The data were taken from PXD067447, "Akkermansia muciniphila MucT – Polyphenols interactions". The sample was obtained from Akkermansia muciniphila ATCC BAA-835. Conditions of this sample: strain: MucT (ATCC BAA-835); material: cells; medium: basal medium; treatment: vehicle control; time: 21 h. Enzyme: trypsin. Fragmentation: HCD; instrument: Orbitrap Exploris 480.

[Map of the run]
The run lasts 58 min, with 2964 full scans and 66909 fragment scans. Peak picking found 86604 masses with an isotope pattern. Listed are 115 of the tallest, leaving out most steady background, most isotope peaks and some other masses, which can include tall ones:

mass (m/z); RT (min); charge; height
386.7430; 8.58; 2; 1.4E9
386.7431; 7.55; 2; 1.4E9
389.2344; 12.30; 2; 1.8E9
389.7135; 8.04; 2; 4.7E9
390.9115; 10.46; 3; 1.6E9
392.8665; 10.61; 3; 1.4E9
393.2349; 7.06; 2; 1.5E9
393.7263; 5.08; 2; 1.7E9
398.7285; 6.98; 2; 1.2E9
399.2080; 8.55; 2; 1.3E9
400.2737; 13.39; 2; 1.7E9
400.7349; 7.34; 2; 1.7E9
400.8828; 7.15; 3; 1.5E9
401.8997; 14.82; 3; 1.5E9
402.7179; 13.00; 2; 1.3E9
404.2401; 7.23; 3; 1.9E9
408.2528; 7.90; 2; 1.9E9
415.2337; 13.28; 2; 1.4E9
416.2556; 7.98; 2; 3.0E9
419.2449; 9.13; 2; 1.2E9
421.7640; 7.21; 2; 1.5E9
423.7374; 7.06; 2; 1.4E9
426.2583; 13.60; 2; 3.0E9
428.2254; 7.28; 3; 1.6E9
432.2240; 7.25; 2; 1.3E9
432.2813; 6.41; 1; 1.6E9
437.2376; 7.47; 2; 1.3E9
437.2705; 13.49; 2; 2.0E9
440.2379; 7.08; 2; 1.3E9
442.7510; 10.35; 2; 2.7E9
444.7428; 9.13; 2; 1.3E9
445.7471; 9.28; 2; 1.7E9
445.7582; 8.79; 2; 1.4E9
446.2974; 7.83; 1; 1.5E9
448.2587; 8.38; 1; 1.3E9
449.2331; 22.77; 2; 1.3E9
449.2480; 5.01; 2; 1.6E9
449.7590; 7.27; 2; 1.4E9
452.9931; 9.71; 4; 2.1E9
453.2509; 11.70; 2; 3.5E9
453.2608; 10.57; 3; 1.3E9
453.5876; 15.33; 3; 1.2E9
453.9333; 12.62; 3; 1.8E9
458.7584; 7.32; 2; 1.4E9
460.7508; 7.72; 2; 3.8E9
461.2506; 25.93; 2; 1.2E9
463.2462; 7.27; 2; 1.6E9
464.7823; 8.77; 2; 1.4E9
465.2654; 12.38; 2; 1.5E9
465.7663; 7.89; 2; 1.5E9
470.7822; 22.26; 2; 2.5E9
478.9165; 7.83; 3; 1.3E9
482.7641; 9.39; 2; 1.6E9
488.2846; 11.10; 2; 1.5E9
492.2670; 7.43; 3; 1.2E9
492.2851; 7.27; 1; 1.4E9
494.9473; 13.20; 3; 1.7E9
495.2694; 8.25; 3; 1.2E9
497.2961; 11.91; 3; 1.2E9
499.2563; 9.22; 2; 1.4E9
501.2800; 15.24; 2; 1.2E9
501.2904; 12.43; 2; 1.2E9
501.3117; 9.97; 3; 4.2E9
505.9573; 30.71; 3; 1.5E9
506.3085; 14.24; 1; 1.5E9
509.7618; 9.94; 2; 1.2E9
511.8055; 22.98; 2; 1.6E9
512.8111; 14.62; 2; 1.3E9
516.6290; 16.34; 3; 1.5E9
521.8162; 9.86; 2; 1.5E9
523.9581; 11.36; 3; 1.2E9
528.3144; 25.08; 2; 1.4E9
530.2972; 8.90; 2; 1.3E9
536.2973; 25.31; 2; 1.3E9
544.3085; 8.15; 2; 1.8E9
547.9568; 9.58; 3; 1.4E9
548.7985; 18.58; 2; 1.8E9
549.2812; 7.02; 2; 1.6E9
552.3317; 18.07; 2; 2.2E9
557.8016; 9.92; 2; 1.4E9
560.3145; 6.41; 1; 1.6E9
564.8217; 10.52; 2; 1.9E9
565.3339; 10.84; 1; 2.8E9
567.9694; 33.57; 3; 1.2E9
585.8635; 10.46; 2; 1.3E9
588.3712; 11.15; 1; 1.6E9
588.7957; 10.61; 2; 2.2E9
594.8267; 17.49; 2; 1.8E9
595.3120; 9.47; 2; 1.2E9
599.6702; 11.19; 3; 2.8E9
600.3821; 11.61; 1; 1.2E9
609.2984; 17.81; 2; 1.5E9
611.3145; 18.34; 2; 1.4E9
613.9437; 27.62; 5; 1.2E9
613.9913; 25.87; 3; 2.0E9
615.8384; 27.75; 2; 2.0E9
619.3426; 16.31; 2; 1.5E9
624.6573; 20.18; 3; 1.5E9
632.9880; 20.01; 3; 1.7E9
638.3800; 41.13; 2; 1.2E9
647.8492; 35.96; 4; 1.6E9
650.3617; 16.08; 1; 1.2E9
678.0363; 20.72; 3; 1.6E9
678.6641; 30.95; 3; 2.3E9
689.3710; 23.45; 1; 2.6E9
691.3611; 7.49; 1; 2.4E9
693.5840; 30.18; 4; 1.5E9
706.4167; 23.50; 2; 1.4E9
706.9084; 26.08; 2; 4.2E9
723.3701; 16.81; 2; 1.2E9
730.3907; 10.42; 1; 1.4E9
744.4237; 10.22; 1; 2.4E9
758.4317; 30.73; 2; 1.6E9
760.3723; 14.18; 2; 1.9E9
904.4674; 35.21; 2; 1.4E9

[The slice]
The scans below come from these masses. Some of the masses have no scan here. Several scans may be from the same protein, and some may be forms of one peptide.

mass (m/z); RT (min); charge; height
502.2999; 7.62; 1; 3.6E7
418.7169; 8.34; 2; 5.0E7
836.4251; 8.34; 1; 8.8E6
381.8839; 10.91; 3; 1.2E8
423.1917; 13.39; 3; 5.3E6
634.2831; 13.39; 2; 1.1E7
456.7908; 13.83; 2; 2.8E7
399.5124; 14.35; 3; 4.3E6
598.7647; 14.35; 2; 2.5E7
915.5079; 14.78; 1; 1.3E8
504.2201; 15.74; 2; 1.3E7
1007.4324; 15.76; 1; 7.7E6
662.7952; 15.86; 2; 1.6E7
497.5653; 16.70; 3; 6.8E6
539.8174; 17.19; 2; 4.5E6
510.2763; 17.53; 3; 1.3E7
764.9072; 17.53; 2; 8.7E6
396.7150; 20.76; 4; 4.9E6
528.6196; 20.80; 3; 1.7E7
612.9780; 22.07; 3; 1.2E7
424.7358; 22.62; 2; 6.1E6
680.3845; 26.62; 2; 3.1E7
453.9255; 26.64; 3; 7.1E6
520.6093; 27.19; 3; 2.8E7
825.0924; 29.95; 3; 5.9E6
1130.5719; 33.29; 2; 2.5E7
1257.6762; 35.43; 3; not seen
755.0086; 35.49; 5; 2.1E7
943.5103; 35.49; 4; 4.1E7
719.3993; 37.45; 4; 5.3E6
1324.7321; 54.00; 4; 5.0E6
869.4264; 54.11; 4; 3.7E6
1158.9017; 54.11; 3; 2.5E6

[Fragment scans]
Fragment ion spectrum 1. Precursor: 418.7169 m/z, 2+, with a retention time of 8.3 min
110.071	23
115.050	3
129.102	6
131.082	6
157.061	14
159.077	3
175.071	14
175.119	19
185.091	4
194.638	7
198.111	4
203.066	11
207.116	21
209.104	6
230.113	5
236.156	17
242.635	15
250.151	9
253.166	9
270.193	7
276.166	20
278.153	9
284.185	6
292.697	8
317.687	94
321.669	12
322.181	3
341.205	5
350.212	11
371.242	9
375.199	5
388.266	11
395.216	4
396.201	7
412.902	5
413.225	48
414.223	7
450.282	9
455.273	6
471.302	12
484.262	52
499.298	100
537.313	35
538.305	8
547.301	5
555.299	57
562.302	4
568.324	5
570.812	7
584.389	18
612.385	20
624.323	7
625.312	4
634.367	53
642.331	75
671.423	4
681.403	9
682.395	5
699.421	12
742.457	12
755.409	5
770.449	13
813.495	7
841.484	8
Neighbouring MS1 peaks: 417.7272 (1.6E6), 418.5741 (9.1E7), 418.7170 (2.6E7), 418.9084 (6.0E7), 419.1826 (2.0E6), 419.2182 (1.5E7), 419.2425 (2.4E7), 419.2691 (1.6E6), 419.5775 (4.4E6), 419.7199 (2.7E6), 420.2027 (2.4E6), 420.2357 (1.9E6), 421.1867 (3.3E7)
Rank 1: SDPSKFR
Estimated confidence: 99%
Competing matches: -
Protein: Large ribosomal subunit assembly factor BipA (bipA, B2UQ24)
Peaks accounted for: 175.119 [y1 +R], 450.282 [y3 +KF], 537.313 [y4 +S], 634.367 [y5 +P], 317.687 [y5++], 375.199 [y6++ +D], 203.066 [b2 +SD], 175.071 [a2]
Probable second peptide in the scan: IRTQISAAHTR [z=3] - 270.193 [b2], 276.166 [y2], 371.242 [b3], 413.225 [y3], 484.262 [y4], 499.298 [b4], 555.299 [y5], 612.385 [b5], 642.331 [y6], 770.449 [b7], 841.484 [b8]

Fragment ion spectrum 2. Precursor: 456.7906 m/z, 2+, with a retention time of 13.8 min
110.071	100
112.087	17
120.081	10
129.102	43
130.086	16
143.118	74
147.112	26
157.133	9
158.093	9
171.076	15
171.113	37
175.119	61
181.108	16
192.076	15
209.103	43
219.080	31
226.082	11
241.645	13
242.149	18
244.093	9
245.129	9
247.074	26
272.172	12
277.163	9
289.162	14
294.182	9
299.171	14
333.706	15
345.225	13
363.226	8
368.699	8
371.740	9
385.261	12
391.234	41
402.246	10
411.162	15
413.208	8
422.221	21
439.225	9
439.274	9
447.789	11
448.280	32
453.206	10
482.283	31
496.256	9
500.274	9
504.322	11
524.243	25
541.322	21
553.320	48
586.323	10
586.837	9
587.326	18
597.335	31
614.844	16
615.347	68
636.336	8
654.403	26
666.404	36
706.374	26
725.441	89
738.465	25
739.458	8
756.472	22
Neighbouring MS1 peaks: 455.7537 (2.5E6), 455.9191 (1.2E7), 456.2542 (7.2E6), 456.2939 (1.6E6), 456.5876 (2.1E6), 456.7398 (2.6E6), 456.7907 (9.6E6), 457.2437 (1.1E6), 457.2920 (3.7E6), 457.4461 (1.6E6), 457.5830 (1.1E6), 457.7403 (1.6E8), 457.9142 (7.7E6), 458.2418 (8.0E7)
Rank 1: AVAIRLNR
Estimated confidence: 99%
Competing matches: -
Protein: Small ribosomal subunit protein bS16 (rpsP, B2UMG5)
Peaks accounted for: 175.119 [y1 +R], 289.162 [y2 +N], 402.246 [y3 +L], 371.740 [y6++ +AIR], 171.113 [b2 +AV], 242.149 [b3 +A], 738.465 [b7], 158.093 [y1-NH3], 541.322 [y4-NH3], 654.403 [y5-NH3], 725.441 [y6-NH3], 363.226 [y6-NH3++], 143.118 [a2], 447.789 [precursor-H2O++], 448.280 [precursor-NH3++], 112.087 [imm. R-NH3]

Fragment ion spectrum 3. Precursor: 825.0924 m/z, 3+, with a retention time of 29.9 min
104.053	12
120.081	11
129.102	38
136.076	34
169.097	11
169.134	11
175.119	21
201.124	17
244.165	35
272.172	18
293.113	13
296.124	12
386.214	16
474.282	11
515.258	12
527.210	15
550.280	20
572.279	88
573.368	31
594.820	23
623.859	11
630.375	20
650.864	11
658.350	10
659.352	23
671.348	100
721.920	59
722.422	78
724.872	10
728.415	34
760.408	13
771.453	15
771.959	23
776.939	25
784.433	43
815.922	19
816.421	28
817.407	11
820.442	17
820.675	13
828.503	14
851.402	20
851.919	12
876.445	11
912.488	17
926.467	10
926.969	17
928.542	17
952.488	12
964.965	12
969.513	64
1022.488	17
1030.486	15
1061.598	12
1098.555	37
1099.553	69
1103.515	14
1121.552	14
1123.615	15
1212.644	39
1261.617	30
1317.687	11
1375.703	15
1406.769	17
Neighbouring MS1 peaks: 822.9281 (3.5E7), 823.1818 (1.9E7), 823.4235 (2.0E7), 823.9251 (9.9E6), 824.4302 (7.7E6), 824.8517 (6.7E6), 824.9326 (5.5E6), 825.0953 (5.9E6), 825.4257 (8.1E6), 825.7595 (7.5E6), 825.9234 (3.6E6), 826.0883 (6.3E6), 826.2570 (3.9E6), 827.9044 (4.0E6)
Rank 1: GRLFVGPQEDIYEGQIVGENPR
Estimated confidence: 99%
Competing matches: -
Protein: Large ribosomal subunit assembly factor BipA (bipA, B2UQ24)
Peaks accounted for: 175.119 [y1 +R], 272.172 [y2 +P], 386.214 [y3 +N], 515.258 [y4 +E], 572.279 [y5 +G], 671.348 [y6 +V], 784.433 [y7 +I], 912.488 [y8 +Q], 969.513 [y9 +G], 1098.555 [y10 +E], 1261.617 [y11 +Y], 474.282 [b4], 630.375 [b6 +VG], 1099.553 [b10], 550.280 [b10++], 1212.644 [b11 +I], 1375.703 [b12 +Y], 952.488 [y9-NH3], 1121.552 [y20-H2O++], 293.113 [int(YE)], 120.081 [imm. F], 136.076 [imm. Y]

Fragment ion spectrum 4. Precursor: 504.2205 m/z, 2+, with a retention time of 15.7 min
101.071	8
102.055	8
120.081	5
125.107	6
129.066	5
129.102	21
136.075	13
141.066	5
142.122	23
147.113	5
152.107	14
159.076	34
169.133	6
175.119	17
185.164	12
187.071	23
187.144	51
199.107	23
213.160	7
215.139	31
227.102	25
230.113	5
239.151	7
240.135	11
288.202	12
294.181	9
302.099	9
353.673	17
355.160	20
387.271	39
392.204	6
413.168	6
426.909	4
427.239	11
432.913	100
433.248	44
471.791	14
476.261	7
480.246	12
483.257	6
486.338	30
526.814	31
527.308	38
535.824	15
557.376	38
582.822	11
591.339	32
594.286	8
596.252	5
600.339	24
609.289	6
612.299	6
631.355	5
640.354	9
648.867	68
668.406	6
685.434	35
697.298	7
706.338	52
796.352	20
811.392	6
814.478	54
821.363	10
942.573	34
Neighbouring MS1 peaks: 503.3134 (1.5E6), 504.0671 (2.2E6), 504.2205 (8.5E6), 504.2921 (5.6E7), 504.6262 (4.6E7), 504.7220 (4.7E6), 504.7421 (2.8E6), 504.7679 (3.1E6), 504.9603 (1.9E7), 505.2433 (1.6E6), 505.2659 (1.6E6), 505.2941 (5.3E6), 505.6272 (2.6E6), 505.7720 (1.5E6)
Rank 1: DADPEGEFK
Estimated confidence: 90%
Competing matches: -
Protein: Large ribosomal subunit assembly factor BipA (bipA, B2UQ24)
Peaks accounted for: 147.113 [y1 +K], 294.181 [y2 +F], 480.246 [y4 +GE], 609.289 [y5 +E], 706.338 [y6 +P], 353.673 [y6++], 821.363 [y7 +D], 187.071 [b2 +DA], 302.099 [b3 +D], 129.102 [y1-H2O], 159.076 [a2], 102.055 [imm. E], 120.081 [imm. F]

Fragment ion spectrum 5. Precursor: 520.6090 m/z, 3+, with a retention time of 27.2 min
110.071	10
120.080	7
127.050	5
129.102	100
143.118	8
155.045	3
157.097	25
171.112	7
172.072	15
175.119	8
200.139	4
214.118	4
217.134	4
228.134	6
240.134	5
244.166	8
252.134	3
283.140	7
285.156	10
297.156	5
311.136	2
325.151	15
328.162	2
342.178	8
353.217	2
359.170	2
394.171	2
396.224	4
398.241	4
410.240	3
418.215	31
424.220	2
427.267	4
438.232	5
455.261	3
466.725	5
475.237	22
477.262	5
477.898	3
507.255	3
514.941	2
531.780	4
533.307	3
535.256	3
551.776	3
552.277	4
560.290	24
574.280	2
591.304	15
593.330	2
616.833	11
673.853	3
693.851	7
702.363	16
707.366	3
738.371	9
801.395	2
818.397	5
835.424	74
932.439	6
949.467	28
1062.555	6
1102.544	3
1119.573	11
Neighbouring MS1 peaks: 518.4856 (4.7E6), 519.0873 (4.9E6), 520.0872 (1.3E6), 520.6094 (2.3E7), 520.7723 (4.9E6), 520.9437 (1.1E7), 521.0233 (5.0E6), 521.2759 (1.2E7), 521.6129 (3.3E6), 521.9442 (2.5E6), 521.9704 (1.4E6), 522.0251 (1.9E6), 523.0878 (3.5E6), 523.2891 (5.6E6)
Rank 1: no peptide assigned

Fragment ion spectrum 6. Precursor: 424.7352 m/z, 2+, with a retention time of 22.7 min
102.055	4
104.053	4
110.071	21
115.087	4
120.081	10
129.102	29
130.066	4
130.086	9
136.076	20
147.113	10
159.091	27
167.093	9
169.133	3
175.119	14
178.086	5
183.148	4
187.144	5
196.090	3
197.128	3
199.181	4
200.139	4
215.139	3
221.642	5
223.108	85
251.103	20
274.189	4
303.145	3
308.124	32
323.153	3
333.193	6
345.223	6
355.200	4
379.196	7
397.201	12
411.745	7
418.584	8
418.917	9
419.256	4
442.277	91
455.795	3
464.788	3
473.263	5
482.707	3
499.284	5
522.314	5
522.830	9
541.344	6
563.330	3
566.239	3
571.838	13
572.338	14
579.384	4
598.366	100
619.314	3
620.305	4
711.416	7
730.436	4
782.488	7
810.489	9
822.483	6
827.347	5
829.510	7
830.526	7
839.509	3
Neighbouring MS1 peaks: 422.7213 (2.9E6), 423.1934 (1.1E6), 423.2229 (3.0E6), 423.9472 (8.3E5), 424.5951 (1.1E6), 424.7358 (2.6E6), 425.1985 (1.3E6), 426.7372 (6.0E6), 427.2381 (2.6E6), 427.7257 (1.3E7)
Rank 1: SYGVPGLR
Estimated confidence: 99%
Competing matches: -
Protein: Aminotransferase (Amuc_1749, B2UML1)
Peaks accounted for: 175.119 [y1 +R], 345.223 [y3 +GL], 442.277 [y4 +P], 221.642 [y4++], 541.344 [y5 +V], 598.366 [y6 +G], 251.103 [b2 +SY], 308.124 [b3 +G], 223.108 [a2], 169.133 [int(VP-CO)], 197.128 [int(VP)], 136.076 [imm. Y]

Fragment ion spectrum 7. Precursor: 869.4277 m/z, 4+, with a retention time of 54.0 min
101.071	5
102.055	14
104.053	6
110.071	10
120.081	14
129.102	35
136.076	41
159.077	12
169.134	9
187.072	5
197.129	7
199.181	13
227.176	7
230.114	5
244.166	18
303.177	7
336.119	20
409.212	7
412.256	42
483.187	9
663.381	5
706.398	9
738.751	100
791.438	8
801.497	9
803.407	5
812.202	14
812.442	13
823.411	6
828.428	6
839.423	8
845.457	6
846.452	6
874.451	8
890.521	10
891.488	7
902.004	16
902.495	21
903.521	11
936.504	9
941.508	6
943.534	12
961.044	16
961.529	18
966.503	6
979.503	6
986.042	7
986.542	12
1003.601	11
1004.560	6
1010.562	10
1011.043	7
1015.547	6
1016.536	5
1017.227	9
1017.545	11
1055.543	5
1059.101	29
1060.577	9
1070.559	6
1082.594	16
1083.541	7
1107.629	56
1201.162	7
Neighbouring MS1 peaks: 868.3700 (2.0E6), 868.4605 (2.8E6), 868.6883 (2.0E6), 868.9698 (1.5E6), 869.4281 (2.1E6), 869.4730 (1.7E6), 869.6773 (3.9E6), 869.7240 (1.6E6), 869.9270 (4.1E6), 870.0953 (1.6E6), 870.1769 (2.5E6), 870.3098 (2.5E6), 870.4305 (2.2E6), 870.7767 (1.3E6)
Rank 1: DGYFMNSMEGEPPVDCTPLLFKIVEHIPAPK
Estimated confidence: 90%
Competing matches: -
Protein: Large ribosomal subunit assembly factor BipA (bipA, B2UQ24)
Peaks accounted for: 244.166 [y2 +PK], 412.256 [y4 +PA], 791.438 [y7 +EHI], 890.521 [y8 +V], 1003.601 [y9 +I], 801.497 [y14++], 903.521 [y16++ +CT], 961.044 [y17++ +D], 1010.562 [y18++ +V], 1059.101 [y19++ +P], 706.398 [y19+++], 1107.629 [y20++ +P], 738.751 [y20+++], 336.119 [b3 +DGY], 483.187 [b4 +F], 129.102 [y1-H2O], 159.077 [int(EG-CO)], 169.134 [int(PV-CO)], 187.072 [int(EG)], 197.129 [int(PV)], 199.181 [int(LL-CO)], 227.176 [int(LL)], 409.212 [int(PPVD)], 102.055 [imm. E], 104.053 [imm. M], 110.071 [imm. H], 120.081 [imm. F], 136.076 [imm. Y]

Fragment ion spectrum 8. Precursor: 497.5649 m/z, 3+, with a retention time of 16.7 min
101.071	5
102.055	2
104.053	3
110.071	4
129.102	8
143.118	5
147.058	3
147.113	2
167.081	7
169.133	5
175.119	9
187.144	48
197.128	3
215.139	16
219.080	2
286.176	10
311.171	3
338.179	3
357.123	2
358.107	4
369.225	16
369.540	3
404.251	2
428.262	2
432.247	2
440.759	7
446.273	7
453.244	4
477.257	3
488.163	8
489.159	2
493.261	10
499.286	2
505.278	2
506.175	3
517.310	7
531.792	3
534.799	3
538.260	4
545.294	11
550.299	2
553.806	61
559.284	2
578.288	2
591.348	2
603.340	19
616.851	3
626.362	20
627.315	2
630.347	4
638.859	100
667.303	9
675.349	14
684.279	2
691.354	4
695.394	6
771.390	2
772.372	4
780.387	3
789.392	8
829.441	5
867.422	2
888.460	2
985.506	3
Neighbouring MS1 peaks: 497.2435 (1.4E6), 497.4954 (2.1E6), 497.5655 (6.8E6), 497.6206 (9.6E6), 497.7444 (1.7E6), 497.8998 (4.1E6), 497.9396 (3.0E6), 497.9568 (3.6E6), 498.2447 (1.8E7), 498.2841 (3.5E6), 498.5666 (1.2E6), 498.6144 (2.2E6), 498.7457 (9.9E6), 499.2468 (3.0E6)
Rank 1: QMDMPVNPC[+71.0371]KEK
Estimated confidence: 40%
Competing matches: -
Protein: Large ribosomal subunit assembly factor BipA (bipA, B2UQ24), if the peptide is right
Peaks accounted for: 147.113 [y1 +K], 404.251 [y3 +KE], 675.349 [y5 +PC[+71.0371]], 338.179 [y5++], 789.392 [y6 +N], 888.460 [y7 +V], 985.506 [y8 +P], 493.261 [y8++], 506.175 [b4], 129.102 [y1-H2O], 772.372 [y6-NH3], 357.123 [b3-H2O], 358.107 [b3-NH3], 488.163 [b4-H2O], 684.279 [b6-H2O], 101.071 [a1], 102.055 [imm. E], 104.053 [imm. M]

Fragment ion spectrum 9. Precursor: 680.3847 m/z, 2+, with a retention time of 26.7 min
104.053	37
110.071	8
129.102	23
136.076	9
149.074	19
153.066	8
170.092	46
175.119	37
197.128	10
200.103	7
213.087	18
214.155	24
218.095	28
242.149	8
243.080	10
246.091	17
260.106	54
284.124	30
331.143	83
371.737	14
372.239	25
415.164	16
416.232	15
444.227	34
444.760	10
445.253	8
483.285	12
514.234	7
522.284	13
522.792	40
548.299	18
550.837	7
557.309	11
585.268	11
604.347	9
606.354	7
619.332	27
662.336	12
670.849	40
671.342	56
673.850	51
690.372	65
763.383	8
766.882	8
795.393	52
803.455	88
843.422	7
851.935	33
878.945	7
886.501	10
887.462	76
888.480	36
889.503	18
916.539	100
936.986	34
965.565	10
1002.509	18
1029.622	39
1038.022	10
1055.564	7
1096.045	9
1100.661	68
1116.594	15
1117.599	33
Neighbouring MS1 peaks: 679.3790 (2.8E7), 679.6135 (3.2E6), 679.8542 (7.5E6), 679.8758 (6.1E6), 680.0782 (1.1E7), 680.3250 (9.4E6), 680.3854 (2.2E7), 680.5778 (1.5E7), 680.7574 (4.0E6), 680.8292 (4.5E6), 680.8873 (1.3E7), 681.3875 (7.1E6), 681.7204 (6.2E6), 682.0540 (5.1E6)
Rank 1: MQAIILAAGMGKR
Estimated confidence: 99%
Competing matches: -
Protein: Aminotransferase (Amuc_1749, B2UML1)
Peaks accounted for: 175.119 [y1 +R], 548.299 [y5], 619.332 [y6 +A], 690.372 [y7 +A], 803.455 [y8 +L], 916.539 [y9 +I], 1029.622 [y10 +I], 1100.661 [y11 +A], 550.837 [y11++], 260.106 [b2 +MQ], 331.143 [b3 +A], 444.227 [b4 +I], 557.309 [b5 +I], 606.354 [y12-NH3++], 243.080 [b2-NH3], 416.232 [a4], 200.103 [int(QA)], 246.091 [int(GMG)], 104.053 [imm. M]

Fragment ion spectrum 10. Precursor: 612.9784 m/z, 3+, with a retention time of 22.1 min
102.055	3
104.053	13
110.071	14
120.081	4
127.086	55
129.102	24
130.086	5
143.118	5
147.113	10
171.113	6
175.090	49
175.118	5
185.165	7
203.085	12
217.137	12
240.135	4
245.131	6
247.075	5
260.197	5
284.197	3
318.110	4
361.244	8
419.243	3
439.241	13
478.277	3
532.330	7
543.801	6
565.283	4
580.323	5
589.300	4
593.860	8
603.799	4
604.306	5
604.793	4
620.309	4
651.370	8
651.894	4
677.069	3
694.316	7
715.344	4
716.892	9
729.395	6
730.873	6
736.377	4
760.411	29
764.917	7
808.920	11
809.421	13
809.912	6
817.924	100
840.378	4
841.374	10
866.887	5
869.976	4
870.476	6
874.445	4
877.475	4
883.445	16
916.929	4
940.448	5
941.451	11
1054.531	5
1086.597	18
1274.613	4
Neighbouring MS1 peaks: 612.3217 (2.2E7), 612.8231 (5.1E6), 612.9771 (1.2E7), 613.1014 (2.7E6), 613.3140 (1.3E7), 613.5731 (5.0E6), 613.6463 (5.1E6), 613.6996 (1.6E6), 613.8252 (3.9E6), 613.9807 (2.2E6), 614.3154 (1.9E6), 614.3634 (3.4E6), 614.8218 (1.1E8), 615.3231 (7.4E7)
Rank 1: AMDSMDLEREKGITIK
Estimated confidence: 99%
Competing matches: -
Protein: Large ribosomal subunit assembly factor BipA (bipA, B2UQ24)
Peaks accounted for: 147.113 [y1 +K], 260.197 [y2 +I], 361.244 [y3 +T], 593.860 [y10++], 651.370 [y11++ +D], 716.892 [y12++ +M], 760.411 [y13++ +S], 817.924 [y14++ +D], 883.445 [y15++ +M], 589.300 [y15+++], 203.085 [b2 +AM], 318.110 [b3 +D], 129.102 [y1-H2O], 130.086 [y1-NH3], 808.920 [y14-H2O++], 874.445 [y15-H2O++], 175.090 [a2], 143.118 [int(GI-CO)], 171.113 [int(GI)], 247.075 [int(MD)], 102.055 [imm. E], 104.053 [imm. M], 809.421 [y14-H2O++ 13C]

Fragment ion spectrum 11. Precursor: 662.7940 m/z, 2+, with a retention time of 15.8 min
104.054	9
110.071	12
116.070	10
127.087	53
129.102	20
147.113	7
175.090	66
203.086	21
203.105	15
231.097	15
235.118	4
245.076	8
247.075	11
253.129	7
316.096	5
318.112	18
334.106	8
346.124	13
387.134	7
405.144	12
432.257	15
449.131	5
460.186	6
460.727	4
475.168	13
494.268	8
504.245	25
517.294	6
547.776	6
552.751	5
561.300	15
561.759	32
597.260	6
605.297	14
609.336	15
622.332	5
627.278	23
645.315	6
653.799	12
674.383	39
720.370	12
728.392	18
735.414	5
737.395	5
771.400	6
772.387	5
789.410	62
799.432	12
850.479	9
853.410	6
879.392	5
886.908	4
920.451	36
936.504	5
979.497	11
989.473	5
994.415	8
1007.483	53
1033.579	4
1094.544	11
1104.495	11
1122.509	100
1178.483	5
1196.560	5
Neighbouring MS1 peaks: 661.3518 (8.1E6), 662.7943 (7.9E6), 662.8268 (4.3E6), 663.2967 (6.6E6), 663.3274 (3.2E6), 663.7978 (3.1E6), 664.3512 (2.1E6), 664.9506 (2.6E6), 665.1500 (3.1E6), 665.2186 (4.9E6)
Against scan 10, this peptide measures about 512.34 Da lighter. Shared peaks include that scan's b2, b3 and y1. Shifted by that mass, divided by the ion's charge: that scan's y12++ to 460.727 (y7++ here), y13++ to 504.245 (y8++ here), y14++ to 561.759 (y9++ here), y15++ to 627.278 (y10++ here).
Rank 1: AMDSMDLEREK
Estimated confidence: 90%
Competing matches: -
Protein: Large ribosomal subunit assembly factor BipA (bipA, B2UQ24)
Peaks accounted for: 147.113 [y1 +K], 432.257 [y3 +RE], 561.300 [y4 +E], 674.383 [y5 +L], 789.410 [y6 +D], 920.451 [y7 +M], 460.727 [y7++], 1007.483 [y8 +S], 504.245 [y8++], 1122.509 [y9 +D], 561.759 [y9++], 627.278 [y10++ +M], 203.086 [b2 +AM], 318.112 [b3 +D], 405.144 [b4 +S], 1178.483 [b10], 129.102 [y1-H2O], 771.400 [y6-H2O], 772.387 [y6-NH3], 989.473 [y8-H2O], 1104.495 [y9-H2O], 552.751 [y9-H2O++], 387.134 [b4-H2O], 175.090 [a2], 247.075 [int(MD)], 316.096 [int(MDS-H2O)], 334.106 [int(MDS)], 449.131 [int(DSMD)], 104.054 [imm. M]

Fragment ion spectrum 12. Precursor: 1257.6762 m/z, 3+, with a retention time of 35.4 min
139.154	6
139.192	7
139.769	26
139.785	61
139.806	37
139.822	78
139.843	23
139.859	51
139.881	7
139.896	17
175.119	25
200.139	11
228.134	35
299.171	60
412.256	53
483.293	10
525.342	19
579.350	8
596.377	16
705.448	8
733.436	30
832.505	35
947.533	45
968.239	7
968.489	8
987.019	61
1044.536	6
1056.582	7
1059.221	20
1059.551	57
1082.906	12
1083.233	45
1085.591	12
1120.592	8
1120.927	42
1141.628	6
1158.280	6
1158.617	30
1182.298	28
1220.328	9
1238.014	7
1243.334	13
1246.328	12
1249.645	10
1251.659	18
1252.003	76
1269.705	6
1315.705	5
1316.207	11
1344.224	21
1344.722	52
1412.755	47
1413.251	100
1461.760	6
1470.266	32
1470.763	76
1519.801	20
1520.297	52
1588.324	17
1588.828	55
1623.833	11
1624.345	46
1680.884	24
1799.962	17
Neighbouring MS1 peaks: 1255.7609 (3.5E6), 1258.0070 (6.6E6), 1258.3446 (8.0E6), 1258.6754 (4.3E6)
Rank 1: NLAIIAHVDHGKTTLVDQLLQAGGAYRANQAVQER
Estimated confidence: 90%
Competing matches: -
Protein: Large ribosomal subunit assembly factor BipA (bipA, B2UQ24)
Peaks accounted for: 175.119 [y1 +R], 987.019 [y18++], 1044.536 [y19++ +D], 1251.659 [y23++], 1315.705 [y24++ +K], 1344.224 [y25++ +G], 1412.755 [y26++ +H], 1470.266 [y27++ +D], 1519.801 [y28++ +V], 1588.324 [y29++ +H], 1623.833 [y30++ +A], 1158.280 [y32+++ +II], 228.134 [b2 +NL], 299.171 [b3 +A], 412.256 [b4 +I], 525.342 [b5 +I], 596.377 [b6 +A], 733.436 [b7 +H], 832.505 [b8 +V], 947.533 [b9 +D], 1141.628 [b11 +HG], 1269.705 [b12 +K], 1461.760 [y27-NH3++], 579.350 [b6-NH3], 200.139 [a2], 1252.003 [precursor-NH3+++], 483.293 [int(QLLQ)], 1316.207 [y24++ 13C], 1344.722 [y25++ 13C], 1413.251 [y26++ 13C], 1470.763 [y27++ 13C], 1520.297 [y28++ 13C], 1588.828 [y29++ 13C]

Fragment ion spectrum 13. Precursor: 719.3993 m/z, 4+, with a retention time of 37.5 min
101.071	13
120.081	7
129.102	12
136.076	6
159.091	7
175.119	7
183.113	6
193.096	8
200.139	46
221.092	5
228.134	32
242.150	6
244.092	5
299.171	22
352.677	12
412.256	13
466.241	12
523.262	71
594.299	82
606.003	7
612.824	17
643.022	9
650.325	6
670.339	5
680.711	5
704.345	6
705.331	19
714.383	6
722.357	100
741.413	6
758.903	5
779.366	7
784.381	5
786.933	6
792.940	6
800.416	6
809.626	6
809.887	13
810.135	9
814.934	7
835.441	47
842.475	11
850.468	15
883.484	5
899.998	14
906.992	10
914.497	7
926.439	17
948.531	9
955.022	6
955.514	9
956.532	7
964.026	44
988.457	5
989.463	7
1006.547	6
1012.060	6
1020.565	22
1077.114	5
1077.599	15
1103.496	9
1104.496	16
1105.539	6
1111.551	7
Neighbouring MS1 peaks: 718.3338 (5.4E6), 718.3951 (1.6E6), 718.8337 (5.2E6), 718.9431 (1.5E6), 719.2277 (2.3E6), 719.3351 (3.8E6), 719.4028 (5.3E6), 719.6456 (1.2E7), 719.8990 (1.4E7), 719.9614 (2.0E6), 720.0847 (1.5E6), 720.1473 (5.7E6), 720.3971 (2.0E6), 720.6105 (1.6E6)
Against scan 12, this peptide measures about 896.44 Da lighter. Recurring here: scan 12's b2, b3, b4 and y1.
Rank 1: NLAIIAHVDHGKTTLVDQLLQAGGAYR
Estimated confidence: 99%
Competing matches: -
Protein: Large ribosomal subunit assembly factor BipA (bipA, B2UQ24)
Peaks accounted for: 175.119 [y1 +R], 466.241 [y4 +GAY], 523.262 [y5 +G], 594.299 [y6 +A], 722.357 [y7 +Q], 835.441 [y8 +L], 948.531 [y9 +L], 228.134 [b2 +NL], 299.171 [b3 +A], 412.256 [b4 +I], 792.940 [b15++], 842.475 [b16++ +V], 899.998 [b17++ +D], 964.026 [b18++ +Q], 643.022 [b18+++], 1020.565 [b19++ +L], 680.711 [b19+++], 1077.114 [b20++ +L], 705.331 [y7-NH3], 955.022 [b18-H2O++], 955.514 [b18-NH3++], 1012.060 [b19-NH3++], 200.139 [a2], 242.150 [int(QL)], 244.092 [int(DQ)], 101.071 [imm. Q], 136.076 [imm. Y]

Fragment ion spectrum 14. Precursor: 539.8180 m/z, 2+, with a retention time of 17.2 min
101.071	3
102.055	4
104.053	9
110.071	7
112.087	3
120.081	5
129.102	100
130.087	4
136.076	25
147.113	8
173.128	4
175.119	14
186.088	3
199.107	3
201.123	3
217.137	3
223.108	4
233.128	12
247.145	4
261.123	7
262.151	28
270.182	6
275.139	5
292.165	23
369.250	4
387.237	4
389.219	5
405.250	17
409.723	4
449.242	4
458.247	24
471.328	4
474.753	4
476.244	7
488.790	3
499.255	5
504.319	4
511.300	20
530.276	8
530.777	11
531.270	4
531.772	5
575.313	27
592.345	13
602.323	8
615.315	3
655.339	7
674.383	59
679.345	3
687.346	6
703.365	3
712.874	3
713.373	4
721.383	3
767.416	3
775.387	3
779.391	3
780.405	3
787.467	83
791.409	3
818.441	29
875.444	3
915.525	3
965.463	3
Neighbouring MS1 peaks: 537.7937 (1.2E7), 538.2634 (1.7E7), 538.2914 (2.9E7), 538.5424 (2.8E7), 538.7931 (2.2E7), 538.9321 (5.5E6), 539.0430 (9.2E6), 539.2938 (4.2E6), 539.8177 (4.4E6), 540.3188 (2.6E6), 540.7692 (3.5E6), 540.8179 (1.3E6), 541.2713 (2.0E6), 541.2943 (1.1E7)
Rank 1: YKIVVVDSR
Estimated confidence: 99%
Competing matches: -
Protein: Small ribosomal subunit protein bS16 (rpsP, B2UMG5)
Peaks accounted for: 175.119 [y1 +R], 262.151 [y2 +S], 476.244 [y4 +VD], 575.313 [y5 +V], 674.383 [y6 +V], 787.467 [y7 +I], 292.165 [b2 +YK], 405.250 [b3 +I], 504.319 [b4 +V], 275.139 [b2-NH3], 387.237 [b3-H2O], 112.087 [imm. R-NH3], 136.076 [imm. Y]

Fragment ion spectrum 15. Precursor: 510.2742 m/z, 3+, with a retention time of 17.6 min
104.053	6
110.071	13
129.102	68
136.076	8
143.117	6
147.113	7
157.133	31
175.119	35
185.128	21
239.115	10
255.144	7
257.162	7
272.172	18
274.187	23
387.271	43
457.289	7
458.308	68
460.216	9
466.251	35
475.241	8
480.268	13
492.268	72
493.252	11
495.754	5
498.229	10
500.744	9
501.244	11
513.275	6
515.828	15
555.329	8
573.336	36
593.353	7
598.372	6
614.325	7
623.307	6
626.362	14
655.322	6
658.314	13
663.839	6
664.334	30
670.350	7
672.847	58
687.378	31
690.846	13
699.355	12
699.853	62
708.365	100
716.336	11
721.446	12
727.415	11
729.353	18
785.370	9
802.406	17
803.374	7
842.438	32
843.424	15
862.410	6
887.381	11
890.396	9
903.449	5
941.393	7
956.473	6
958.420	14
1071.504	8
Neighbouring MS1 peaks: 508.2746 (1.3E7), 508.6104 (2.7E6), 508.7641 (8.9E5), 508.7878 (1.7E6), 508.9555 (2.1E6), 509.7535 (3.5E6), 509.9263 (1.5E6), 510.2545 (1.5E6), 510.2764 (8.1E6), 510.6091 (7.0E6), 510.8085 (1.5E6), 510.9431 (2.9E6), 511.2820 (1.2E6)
Rank 1: IAVRDATDNDALVR
Estimated confidence: 99%
Competing matches: -
Protein: Aminotransferase (Amuc_1749, B2UML1)
Peaks accounted for: 175.119 [y1 +R], 274.187 [y2 +V], 387.271 [y3 +L], 458.308 [y4 +A], 573.336 [y5 +D], 687.378 [y6 +N], 802.406 [y7 +D], 903.449 [y8 +T], 623.307 [y11++ +RDA], 672.847 [y12++ +V], 708.365 [y13++ +A], 185.128 [b2 +IA], 555.329 [b5 +VRD], 626.362 [b6 +A], 727.415 [b7 +T], 842.438 [b8 +D], 956.473 [b9 +N], 1071.504 [b10 +D], 257.162 [y2-NH3], 670.350 [y6-NH3], 663.839 [y12-H2O++], 664.334 [y12-NH3++], 699.355 [y13-H2O++], 699.853 [y13-NH3++], 157.133 [a2]

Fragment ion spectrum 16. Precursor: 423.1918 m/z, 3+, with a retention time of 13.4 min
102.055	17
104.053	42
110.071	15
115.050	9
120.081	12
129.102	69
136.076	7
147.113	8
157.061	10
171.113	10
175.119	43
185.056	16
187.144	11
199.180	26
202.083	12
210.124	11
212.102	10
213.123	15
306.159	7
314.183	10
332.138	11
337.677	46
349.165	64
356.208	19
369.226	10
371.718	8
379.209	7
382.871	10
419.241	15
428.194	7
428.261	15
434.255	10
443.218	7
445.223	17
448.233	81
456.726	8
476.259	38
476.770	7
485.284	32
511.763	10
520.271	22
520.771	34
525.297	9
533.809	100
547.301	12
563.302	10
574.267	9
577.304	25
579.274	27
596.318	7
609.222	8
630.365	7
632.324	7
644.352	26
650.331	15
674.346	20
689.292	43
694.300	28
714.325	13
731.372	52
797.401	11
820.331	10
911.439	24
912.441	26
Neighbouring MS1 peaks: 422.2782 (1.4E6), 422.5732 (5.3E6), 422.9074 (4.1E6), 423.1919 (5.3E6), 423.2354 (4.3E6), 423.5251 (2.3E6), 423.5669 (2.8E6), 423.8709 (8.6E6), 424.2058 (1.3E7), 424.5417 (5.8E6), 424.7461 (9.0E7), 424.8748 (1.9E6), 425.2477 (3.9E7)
Rank 1: KGQMEDMVC[+71.0371]R
Estimated confidence: 90%
Competing matches: -
Protein: Large ribosomal subunit assembly factor BipA (bipA, B2UQ24)
Peaks accounted for: 175.119 [y1 +R], 349.165 [y2 +C[+71.0371]], 448.233 [y3 +V], 579.274 [y4 +M], 694.300 [y5 +D], 314.183 [b3 +KGQ], 445.223 [b4 +M], 574.267 [b5 +E], 689.292 [b6 +D], 820.331 [b7 +M], 332.138 [y2-NH3], 428.194 [b4-NH3], 102.055 [imm. E], 104.053 [imm. M]

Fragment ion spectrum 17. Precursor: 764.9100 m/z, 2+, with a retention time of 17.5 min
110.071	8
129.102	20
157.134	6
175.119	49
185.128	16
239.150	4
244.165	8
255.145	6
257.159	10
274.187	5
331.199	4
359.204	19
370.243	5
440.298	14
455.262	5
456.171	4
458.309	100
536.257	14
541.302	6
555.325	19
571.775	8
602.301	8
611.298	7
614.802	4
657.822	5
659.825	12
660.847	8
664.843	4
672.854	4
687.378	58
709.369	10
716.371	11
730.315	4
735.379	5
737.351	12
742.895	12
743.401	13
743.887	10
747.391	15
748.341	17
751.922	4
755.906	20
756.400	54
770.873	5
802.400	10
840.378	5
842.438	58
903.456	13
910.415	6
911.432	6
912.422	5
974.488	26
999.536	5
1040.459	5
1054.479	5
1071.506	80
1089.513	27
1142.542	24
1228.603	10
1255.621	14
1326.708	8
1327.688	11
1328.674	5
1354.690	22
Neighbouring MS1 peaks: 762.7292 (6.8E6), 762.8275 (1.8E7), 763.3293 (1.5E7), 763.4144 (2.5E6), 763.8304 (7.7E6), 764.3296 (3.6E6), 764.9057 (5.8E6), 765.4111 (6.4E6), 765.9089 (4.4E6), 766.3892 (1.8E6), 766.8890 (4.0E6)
The same neutral mass as scan 15, at another charge and at about the same time. Shared peaks include that scan's b8, b10, y1, y2, y4, y6, y7 and y8.
Rank 1: IAVRDATDNDALVR
Estimated confidence: 99%
Competing matches: -
Protein: Aminotransferase (Amuc_1749, B2UML1)
Peaks accounted for: 175.119 [y1 +R], 274.187 [y2 +V], 458.309 [y4 +AL], 687.378 [y6 +ND], 802.400 [y7 +D], 903.456 [y8 +T], 974.488 [y9 +A], 1089.513 [y10 +D], 185.128 [b2 +IA], 440.298 [b4 +VR], 555.325 [b5 +D], 842.438 [b8 +ATD], 1071.506 [b10 +ND], 536.257 [b10++], 1142.542 [b11 +A], 571.775 [b11++], 1255.621 [b12 +L], 1354.690 [b13 +V], 257.159 [y2-NH3], 370.243 [y3-NH3], 614.802 [y11-NH3++], 1054.479 [b10-NH3], 157.134 [a2], 1326.708 [a13], 755.906 [precursor-H2O++], 756.400 [precursor-NH3++]

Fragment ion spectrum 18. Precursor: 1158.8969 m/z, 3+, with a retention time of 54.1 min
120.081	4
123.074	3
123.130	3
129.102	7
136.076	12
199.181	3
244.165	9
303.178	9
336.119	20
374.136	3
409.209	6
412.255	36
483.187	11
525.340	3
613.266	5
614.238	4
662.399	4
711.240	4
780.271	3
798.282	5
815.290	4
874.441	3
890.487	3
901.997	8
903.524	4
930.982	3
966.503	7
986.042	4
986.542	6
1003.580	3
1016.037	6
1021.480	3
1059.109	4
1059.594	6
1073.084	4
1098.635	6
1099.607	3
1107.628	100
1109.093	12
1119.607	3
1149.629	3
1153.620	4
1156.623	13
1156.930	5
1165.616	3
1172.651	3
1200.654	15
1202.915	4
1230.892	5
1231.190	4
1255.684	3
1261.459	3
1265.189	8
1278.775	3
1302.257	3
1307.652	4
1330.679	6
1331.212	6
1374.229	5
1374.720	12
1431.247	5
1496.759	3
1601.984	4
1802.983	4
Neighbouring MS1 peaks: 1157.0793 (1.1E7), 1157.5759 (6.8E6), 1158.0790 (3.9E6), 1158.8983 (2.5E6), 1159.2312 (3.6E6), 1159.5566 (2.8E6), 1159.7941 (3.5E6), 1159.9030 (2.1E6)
The same neutral mass as scan 7, at another charge and at about the same time. The peaks in common include scan 7's b3, b4, y2, y4, y9, y16++, y19++ and y20++.
Rank 1: DGYFMNSMEGEPPVDCTPLLFKIVEHIPAPK
Estimated confidence: 99%
Competing matches: -
Protein: Large ribosomal subunit assembly factor BipA (bipA, B2UQ24)
Peaks accounted for: 244.165 [y2 +PK], 412.255 [y4 +PA], 525.340 [y5 +I], 662.399 [y6 +H], 1003.580 [y9 +IVE], 1278.775 [y11 +FK], 1601.984 [y14 +PLL], 903.524 [y16++ +CT], 1059.109 [y19++ +PVD], 1107.628 [y20++ +P], 1200.654 [y22++ +GE], 1265.189 [y23++ +E], 1330.679 [y24++ +M], 1374.229 [y25++ +S], 1431.247 [y26++ +N], 1496.759 [y27++ +M], 336.119 [b3 +DGY], 483.187 [b4 +F], 614.238 [b5 +M], 815.290 [b7 +NS], 1261.459 [b11], 129.102 [y1-H2O], 1098.635 [y20-H2O++], 711.240 [b6-NH3], 798.282 [b7-NH3], 409.209 [int(PPVD)], 613.266 [int(PPVDCT)], 120.081 [imm. F], 136.076 [imm. Y], 1374.720 [y25++ 13C]

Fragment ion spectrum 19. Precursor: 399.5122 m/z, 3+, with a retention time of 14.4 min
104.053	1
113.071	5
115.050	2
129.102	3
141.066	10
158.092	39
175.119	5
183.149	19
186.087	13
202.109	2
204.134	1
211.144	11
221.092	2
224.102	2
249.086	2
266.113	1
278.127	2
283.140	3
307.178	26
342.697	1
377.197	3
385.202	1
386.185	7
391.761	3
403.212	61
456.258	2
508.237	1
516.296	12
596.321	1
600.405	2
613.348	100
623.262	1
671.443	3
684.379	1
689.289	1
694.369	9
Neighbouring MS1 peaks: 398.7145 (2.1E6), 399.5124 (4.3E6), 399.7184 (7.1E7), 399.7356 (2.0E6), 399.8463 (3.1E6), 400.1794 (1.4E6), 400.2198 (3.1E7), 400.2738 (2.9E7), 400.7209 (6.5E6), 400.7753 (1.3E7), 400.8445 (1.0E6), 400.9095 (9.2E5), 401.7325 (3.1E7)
Relative to scan 16, the neutral mass is about 71.04 Da lighter. Shared peaks include that scan's b6 and y1. Shifted by that mass: that scan's y2 to 278.127, y3 to 377.197, y4 to 508.237, y5 to 623.262.
Rank 1: KGQMEDMVCR
Estimated confidence: 99%
Competing matches: -
Protein: Large ribosomal subunit assembly factor BipA (bipA, B2UQ24)
Peaks accounted for: 175.119 [y1 +R], 278.127 [y2 +C], 377.197 [y3 +V], 508.237 [y4 +M], 623.262 [y5 +D], 689.289 [b6], 158.092 [y1-NH3], 104.053 [imm. M]
Probable second peptide in the scan: NAPLPMR [z=2] - 186.087 [b2], 283.140 [b3], 403.212 [y3], 516.296 [y4], 613.348 [y5]

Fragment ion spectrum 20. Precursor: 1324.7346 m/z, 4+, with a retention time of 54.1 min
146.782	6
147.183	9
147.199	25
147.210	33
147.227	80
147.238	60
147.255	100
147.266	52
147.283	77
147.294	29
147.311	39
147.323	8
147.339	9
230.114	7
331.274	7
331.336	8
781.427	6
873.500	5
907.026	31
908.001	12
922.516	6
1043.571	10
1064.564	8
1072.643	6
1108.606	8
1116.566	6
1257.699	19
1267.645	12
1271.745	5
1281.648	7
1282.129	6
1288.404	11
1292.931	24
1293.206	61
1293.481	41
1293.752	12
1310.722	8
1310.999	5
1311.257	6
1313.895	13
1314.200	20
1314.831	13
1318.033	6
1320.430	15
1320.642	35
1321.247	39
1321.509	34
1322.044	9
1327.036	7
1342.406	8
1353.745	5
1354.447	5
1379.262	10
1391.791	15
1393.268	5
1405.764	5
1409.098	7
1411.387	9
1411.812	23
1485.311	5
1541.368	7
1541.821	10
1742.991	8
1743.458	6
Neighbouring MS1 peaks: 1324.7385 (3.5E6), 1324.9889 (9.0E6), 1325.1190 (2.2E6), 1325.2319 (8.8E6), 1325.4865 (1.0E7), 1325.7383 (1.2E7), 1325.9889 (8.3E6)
Rank 1: no confident match

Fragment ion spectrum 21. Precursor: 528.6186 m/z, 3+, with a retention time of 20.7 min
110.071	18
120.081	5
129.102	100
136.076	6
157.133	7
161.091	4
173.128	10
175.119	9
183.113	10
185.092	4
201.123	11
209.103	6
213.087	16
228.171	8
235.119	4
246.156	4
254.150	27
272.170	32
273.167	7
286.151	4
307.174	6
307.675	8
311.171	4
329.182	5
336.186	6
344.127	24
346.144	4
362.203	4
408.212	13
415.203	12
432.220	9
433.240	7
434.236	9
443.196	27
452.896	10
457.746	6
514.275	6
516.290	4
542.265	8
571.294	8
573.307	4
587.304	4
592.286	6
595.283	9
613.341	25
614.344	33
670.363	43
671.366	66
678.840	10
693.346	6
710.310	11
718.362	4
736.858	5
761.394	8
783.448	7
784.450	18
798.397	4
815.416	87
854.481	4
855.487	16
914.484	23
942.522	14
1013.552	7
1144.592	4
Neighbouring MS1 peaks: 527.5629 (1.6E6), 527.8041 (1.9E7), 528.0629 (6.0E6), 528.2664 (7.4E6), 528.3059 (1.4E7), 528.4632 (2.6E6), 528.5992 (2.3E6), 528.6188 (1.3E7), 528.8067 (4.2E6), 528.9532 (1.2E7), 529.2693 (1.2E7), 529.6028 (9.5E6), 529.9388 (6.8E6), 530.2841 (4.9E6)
Rank 1: VKPDMVVPFHTASR
Estimated confidence: 99%
Competing matches: -
Protein: Aminotransferase (Amuc_1749, B2UML1)
Peaks accounted for: 175.119 [y1 +R], 434.236 [y4 +TAS], 718.362 [y6 +FH], 815.416 [y7 +P], 408.212 [y7++], 914.484 [y8 +V], 457.746 [y8++], 1144.592 [y10 +MV], 678.840 [y12++ +PD], 452.896 [y12+++], 228.171 [b2 +VK], 571.294 [b5 +PDM], 286.151 [b5++], 670.363 [b6 +V], 1013.552 [b9 +VPF], 798.397 [y7-NH3], 344.127 [int(PDM)], 346.144 [int(DMV)], 443.196 [int(PDMV)], 542.265 [int(PDMVV)], 110.071 [imm. H], 120.081 [imm. F]
Probable second peptide in the scan: LSALGPGGLNR [z=2] - 201.123 [b2], 516.290 [y5], 613.341 [y6], 783.448 [y8], 854.481 [y9]

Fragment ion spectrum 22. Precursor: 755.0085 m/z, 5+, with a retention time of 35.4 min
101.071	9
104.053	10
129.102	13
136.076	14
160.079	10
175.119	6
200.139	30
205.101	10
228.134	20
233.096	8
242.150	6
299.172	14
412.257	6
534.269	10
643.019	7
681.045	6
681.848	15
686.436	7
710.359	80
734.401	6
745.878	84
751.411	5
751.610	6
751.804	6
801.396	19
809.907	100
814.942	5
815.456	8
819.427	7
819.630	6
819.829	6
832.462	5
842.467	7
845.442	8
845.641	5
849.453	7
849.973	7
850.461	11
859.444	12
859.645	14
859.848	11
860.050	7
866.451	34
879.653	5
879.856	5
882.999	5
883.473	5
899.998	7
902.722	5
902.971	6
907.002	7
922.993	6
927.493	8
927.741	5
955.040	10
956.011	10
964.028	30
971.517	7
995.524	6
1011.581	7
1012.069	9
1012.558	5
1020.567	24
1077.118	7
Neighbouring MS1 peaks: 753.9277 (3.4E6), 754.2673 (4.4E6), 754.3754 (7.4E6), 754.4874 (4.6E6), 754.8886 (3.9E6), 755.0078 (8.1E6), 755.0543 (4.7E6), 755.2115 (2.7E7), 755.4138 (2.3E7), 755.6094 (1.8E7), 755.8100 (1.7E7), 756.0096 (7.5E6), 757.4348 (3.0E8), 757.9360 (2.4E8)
The same neutral mass as scan 12, at another charge and at about the same time. Recurring here: that scan's b2, b3, b4 and y1.
Rank 1: NLAIIAHVDHGKTTLVDQLLQAGGAYRANQAVQER
Estimated confidence: 90%
Competing matches: -
Protein: Large ribosomal subunit assembly factor BipA (bipA, B2UQ24)
Peaks accounted for: 175.119 [y1 +R], 681.848 [y12++], 710.359 [y13++ +G], 745.878 [y14++ +A], 809.907 [y15++ +Q], 866.451 [y16++ +L], 922.993 [y17++ +L], 228.134 [b2 +NL], 299.172 [b3 +A], 412.257 [b4 +I], 899.998 [b17++], 964.028 [b18++ +Q], 643.019 [b18+++], 1020.567 [b19++ +L], 1077.118 [b20++ +L], 801.396 [y15-NH3++], 200.139 [a2], 751.411 [precursor-H2O^5], 751.610 [precursor-NH3^5], 242.150 [int(QL)], 101.071 [imm. Q], 136.076 [imm. Y], 751.804 [precursor-NH3^5 13C]

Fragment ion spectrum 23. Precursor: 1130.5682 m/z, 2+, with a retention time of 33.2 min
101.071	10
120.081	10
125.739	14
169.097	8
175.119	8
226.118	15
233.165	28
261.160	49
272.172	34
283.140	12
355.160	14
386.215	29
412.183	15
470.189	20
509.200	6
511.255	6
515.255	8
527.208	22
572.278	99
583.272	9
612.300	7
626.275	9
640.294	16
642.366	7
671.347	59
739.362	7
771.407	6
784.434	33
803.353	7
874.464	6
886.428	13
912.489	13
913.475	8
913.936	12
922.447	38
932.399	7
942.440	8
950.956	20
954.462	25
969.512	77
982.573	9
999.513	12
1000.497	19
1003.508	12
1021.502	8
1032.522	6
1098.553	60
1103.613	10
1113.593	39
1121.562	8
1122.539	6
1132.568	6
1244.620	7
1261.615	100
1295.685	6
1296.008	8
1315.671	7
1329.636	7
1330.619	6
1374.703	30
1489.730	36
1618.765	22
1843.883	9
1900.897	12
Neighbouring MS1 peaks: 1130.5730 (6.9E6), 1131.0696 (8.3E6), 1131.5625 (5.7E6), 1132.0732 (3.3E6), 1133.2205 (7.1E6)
Relative to scan 3, this peptide measures about 213.13 Da lighter. The peaks in common include scan 3's y4, y5, y6, y7, y8, y9, y10 and y11. Shifted by that mass: scan 3's b10 to 886.428 (b8 here), b11 to 999.513 (b9 here).
Rank 1: LFVGPQEDIYEGQIVGENPR
Estimated confidence: 99%
Competing matches: -
Protein: Large ribosomal subunit assembly factor BipA (bipA, B2UQ24)
Peaks accounted for: 175.119 [y1 +R], 272.172 [y2 +P], 386.215 [y3 +N], 515.255 [y4 +E], 572.278 [y5 +G], 671.347 [y6 +V], 784.434 [y7 +I], 912.489 [y8 +Q], 969.512 [y9 +G], 1098.553 [y10 +E], 1261.615 [y11 +Y], 1374.703 [y12 +I], 1489.730 [y13 +D], 1618.765 [y14 +E], 1843.883 [y16 +PQ], 922.447 [y16++], 1900.897 [y17 +G], 950.956 [y17++], 1000.497 [y18++ +V], 261.160 [b2 +LF], 642.366 [b6], 771.407 [b7 +E], 886.428 [b8 +D], 999.513 [b9 +I], 913.936 [y16-NH3++], 942.440 [y17-NH3++], 233.165 [a2], 1121.562 [precursor-H2O++], 226.118 [int(PQ)], 283.140 [int(GPQ)], 355.160 [int(PQE)], 412.183 [int(GPQE)], 470.189 [int(PQED)], 583.272 [int(PQEDI)], 101.071 [imm. Q], 120.081 [imm. F]

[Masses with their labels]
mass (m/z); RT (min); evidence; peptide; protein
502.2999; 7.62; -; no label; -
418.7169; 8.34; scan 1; SDPSKFR; bipA
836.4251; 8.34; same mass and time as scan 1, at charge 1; SDPSKFR; bipA
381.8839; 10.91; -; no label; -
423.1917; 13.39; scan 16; KGQMEDMVC[+71.0371]R; bipA
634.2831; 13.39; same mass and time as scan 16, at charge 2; KGQMEDMVC[+71.0371]R; bipA
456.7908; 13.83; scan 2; AVAIRLNR; rpsP
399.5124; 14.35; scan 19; KGQMEDMVCR; bipA
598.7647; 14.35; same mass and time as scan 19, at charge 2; KGQMEDMVCR; bipA
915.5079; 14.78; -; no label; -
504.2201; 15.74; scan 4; DADPEGEFK; bipA
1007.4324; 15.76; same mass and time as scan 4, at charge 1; DADPEGEFK; bipA
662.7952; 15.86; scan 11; AMDSMDLEREK; bipA
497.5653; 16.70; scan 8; QMDMPVNPC[+71.0371]KEK (only a guess); bipA, if the peptide is right
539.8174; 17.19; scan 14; YKIVVVDSR; rpsP
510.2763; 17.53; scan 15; IAVRDATDNDALVR; Aminotransferase (B2UML1)
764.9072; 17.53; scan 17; IAVRDATDNDALVR; Aminotransferase (B2UML1)
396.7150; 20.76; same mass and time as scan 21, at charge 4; VKPDMVVPFHTASR; Aminotransferase (B2UML1)
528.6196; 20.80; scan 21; VKPDMVVPFHTASR; Aminotransferase (B2UML1)
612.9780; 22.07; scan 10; AMDSMDLEREKGITIK; bipA
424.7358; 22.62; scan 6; SYGVPGLR; Aminotransferase (B2UML1)
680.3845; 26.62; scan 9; MQAIILAAGMGKR; Aminotransferase (B2UML1)
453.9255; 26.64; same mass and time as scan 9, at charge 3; MQAIILAAGMGKR; Aminotransferase (B2UML1)
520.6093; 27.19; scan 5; no label; -
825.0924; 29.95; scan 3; GRLFVGPQEDIYEGQIVGENPR; bipA
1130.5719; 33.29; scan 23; LFVGPQEDIYEGQIVGENPR; bipA
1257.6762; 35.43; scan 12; NLAIIAHVDHGKTTLVDQLLQAGGAYRANQAVQER; bipA
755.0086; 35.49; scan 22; NLAIIAHVDHGKTTLVDQLLQAGGAYRANQAVQER; bipA
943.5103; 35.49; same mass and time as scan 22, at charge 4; NLAIIAHVDHGKTTLVDQLLQAGGAYRANQAVQER; bipA
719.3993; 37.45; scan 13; NLAIIAHVDHGKTTLVDQLLQAGGAYR; bipA
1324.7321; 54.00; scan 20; no label; -
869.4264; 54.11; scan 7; DGYFMNSMEGEPPVDCTPLLFKIVEHIPAPK; bipA
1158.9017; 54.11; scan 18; DGYFMNSMEGEPPVDCTPLLFKIVEHIPAPK; bipA

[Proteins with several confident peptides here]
- Scans 1, 3, 4, 7, 10, 11, 12, 13, 16, 18, 19, 22 and 23: 10 peptides of Large ribosomal subunit assembly factor BipA (bipA, B2UQ24). These scans cover residues 2-59, 171-210, 428-437 and 513-534 of its 611 residues. Scan 8 may belong here too.
- Scans 2 and 14: 2 peptides of Small ribosomal subunit protein bS16 (rpsP, B2UMG5). These scans cover residues 2-9 and 18-26 of its 80 residues.
- Scans 6, 9, 15, 17 and 21: 4 peptides of Aminotransferase (Amuc_1749, B2UML1). These scans cover residues 1-13, 357-370, 462-469 and 587-600 of its 630 residues.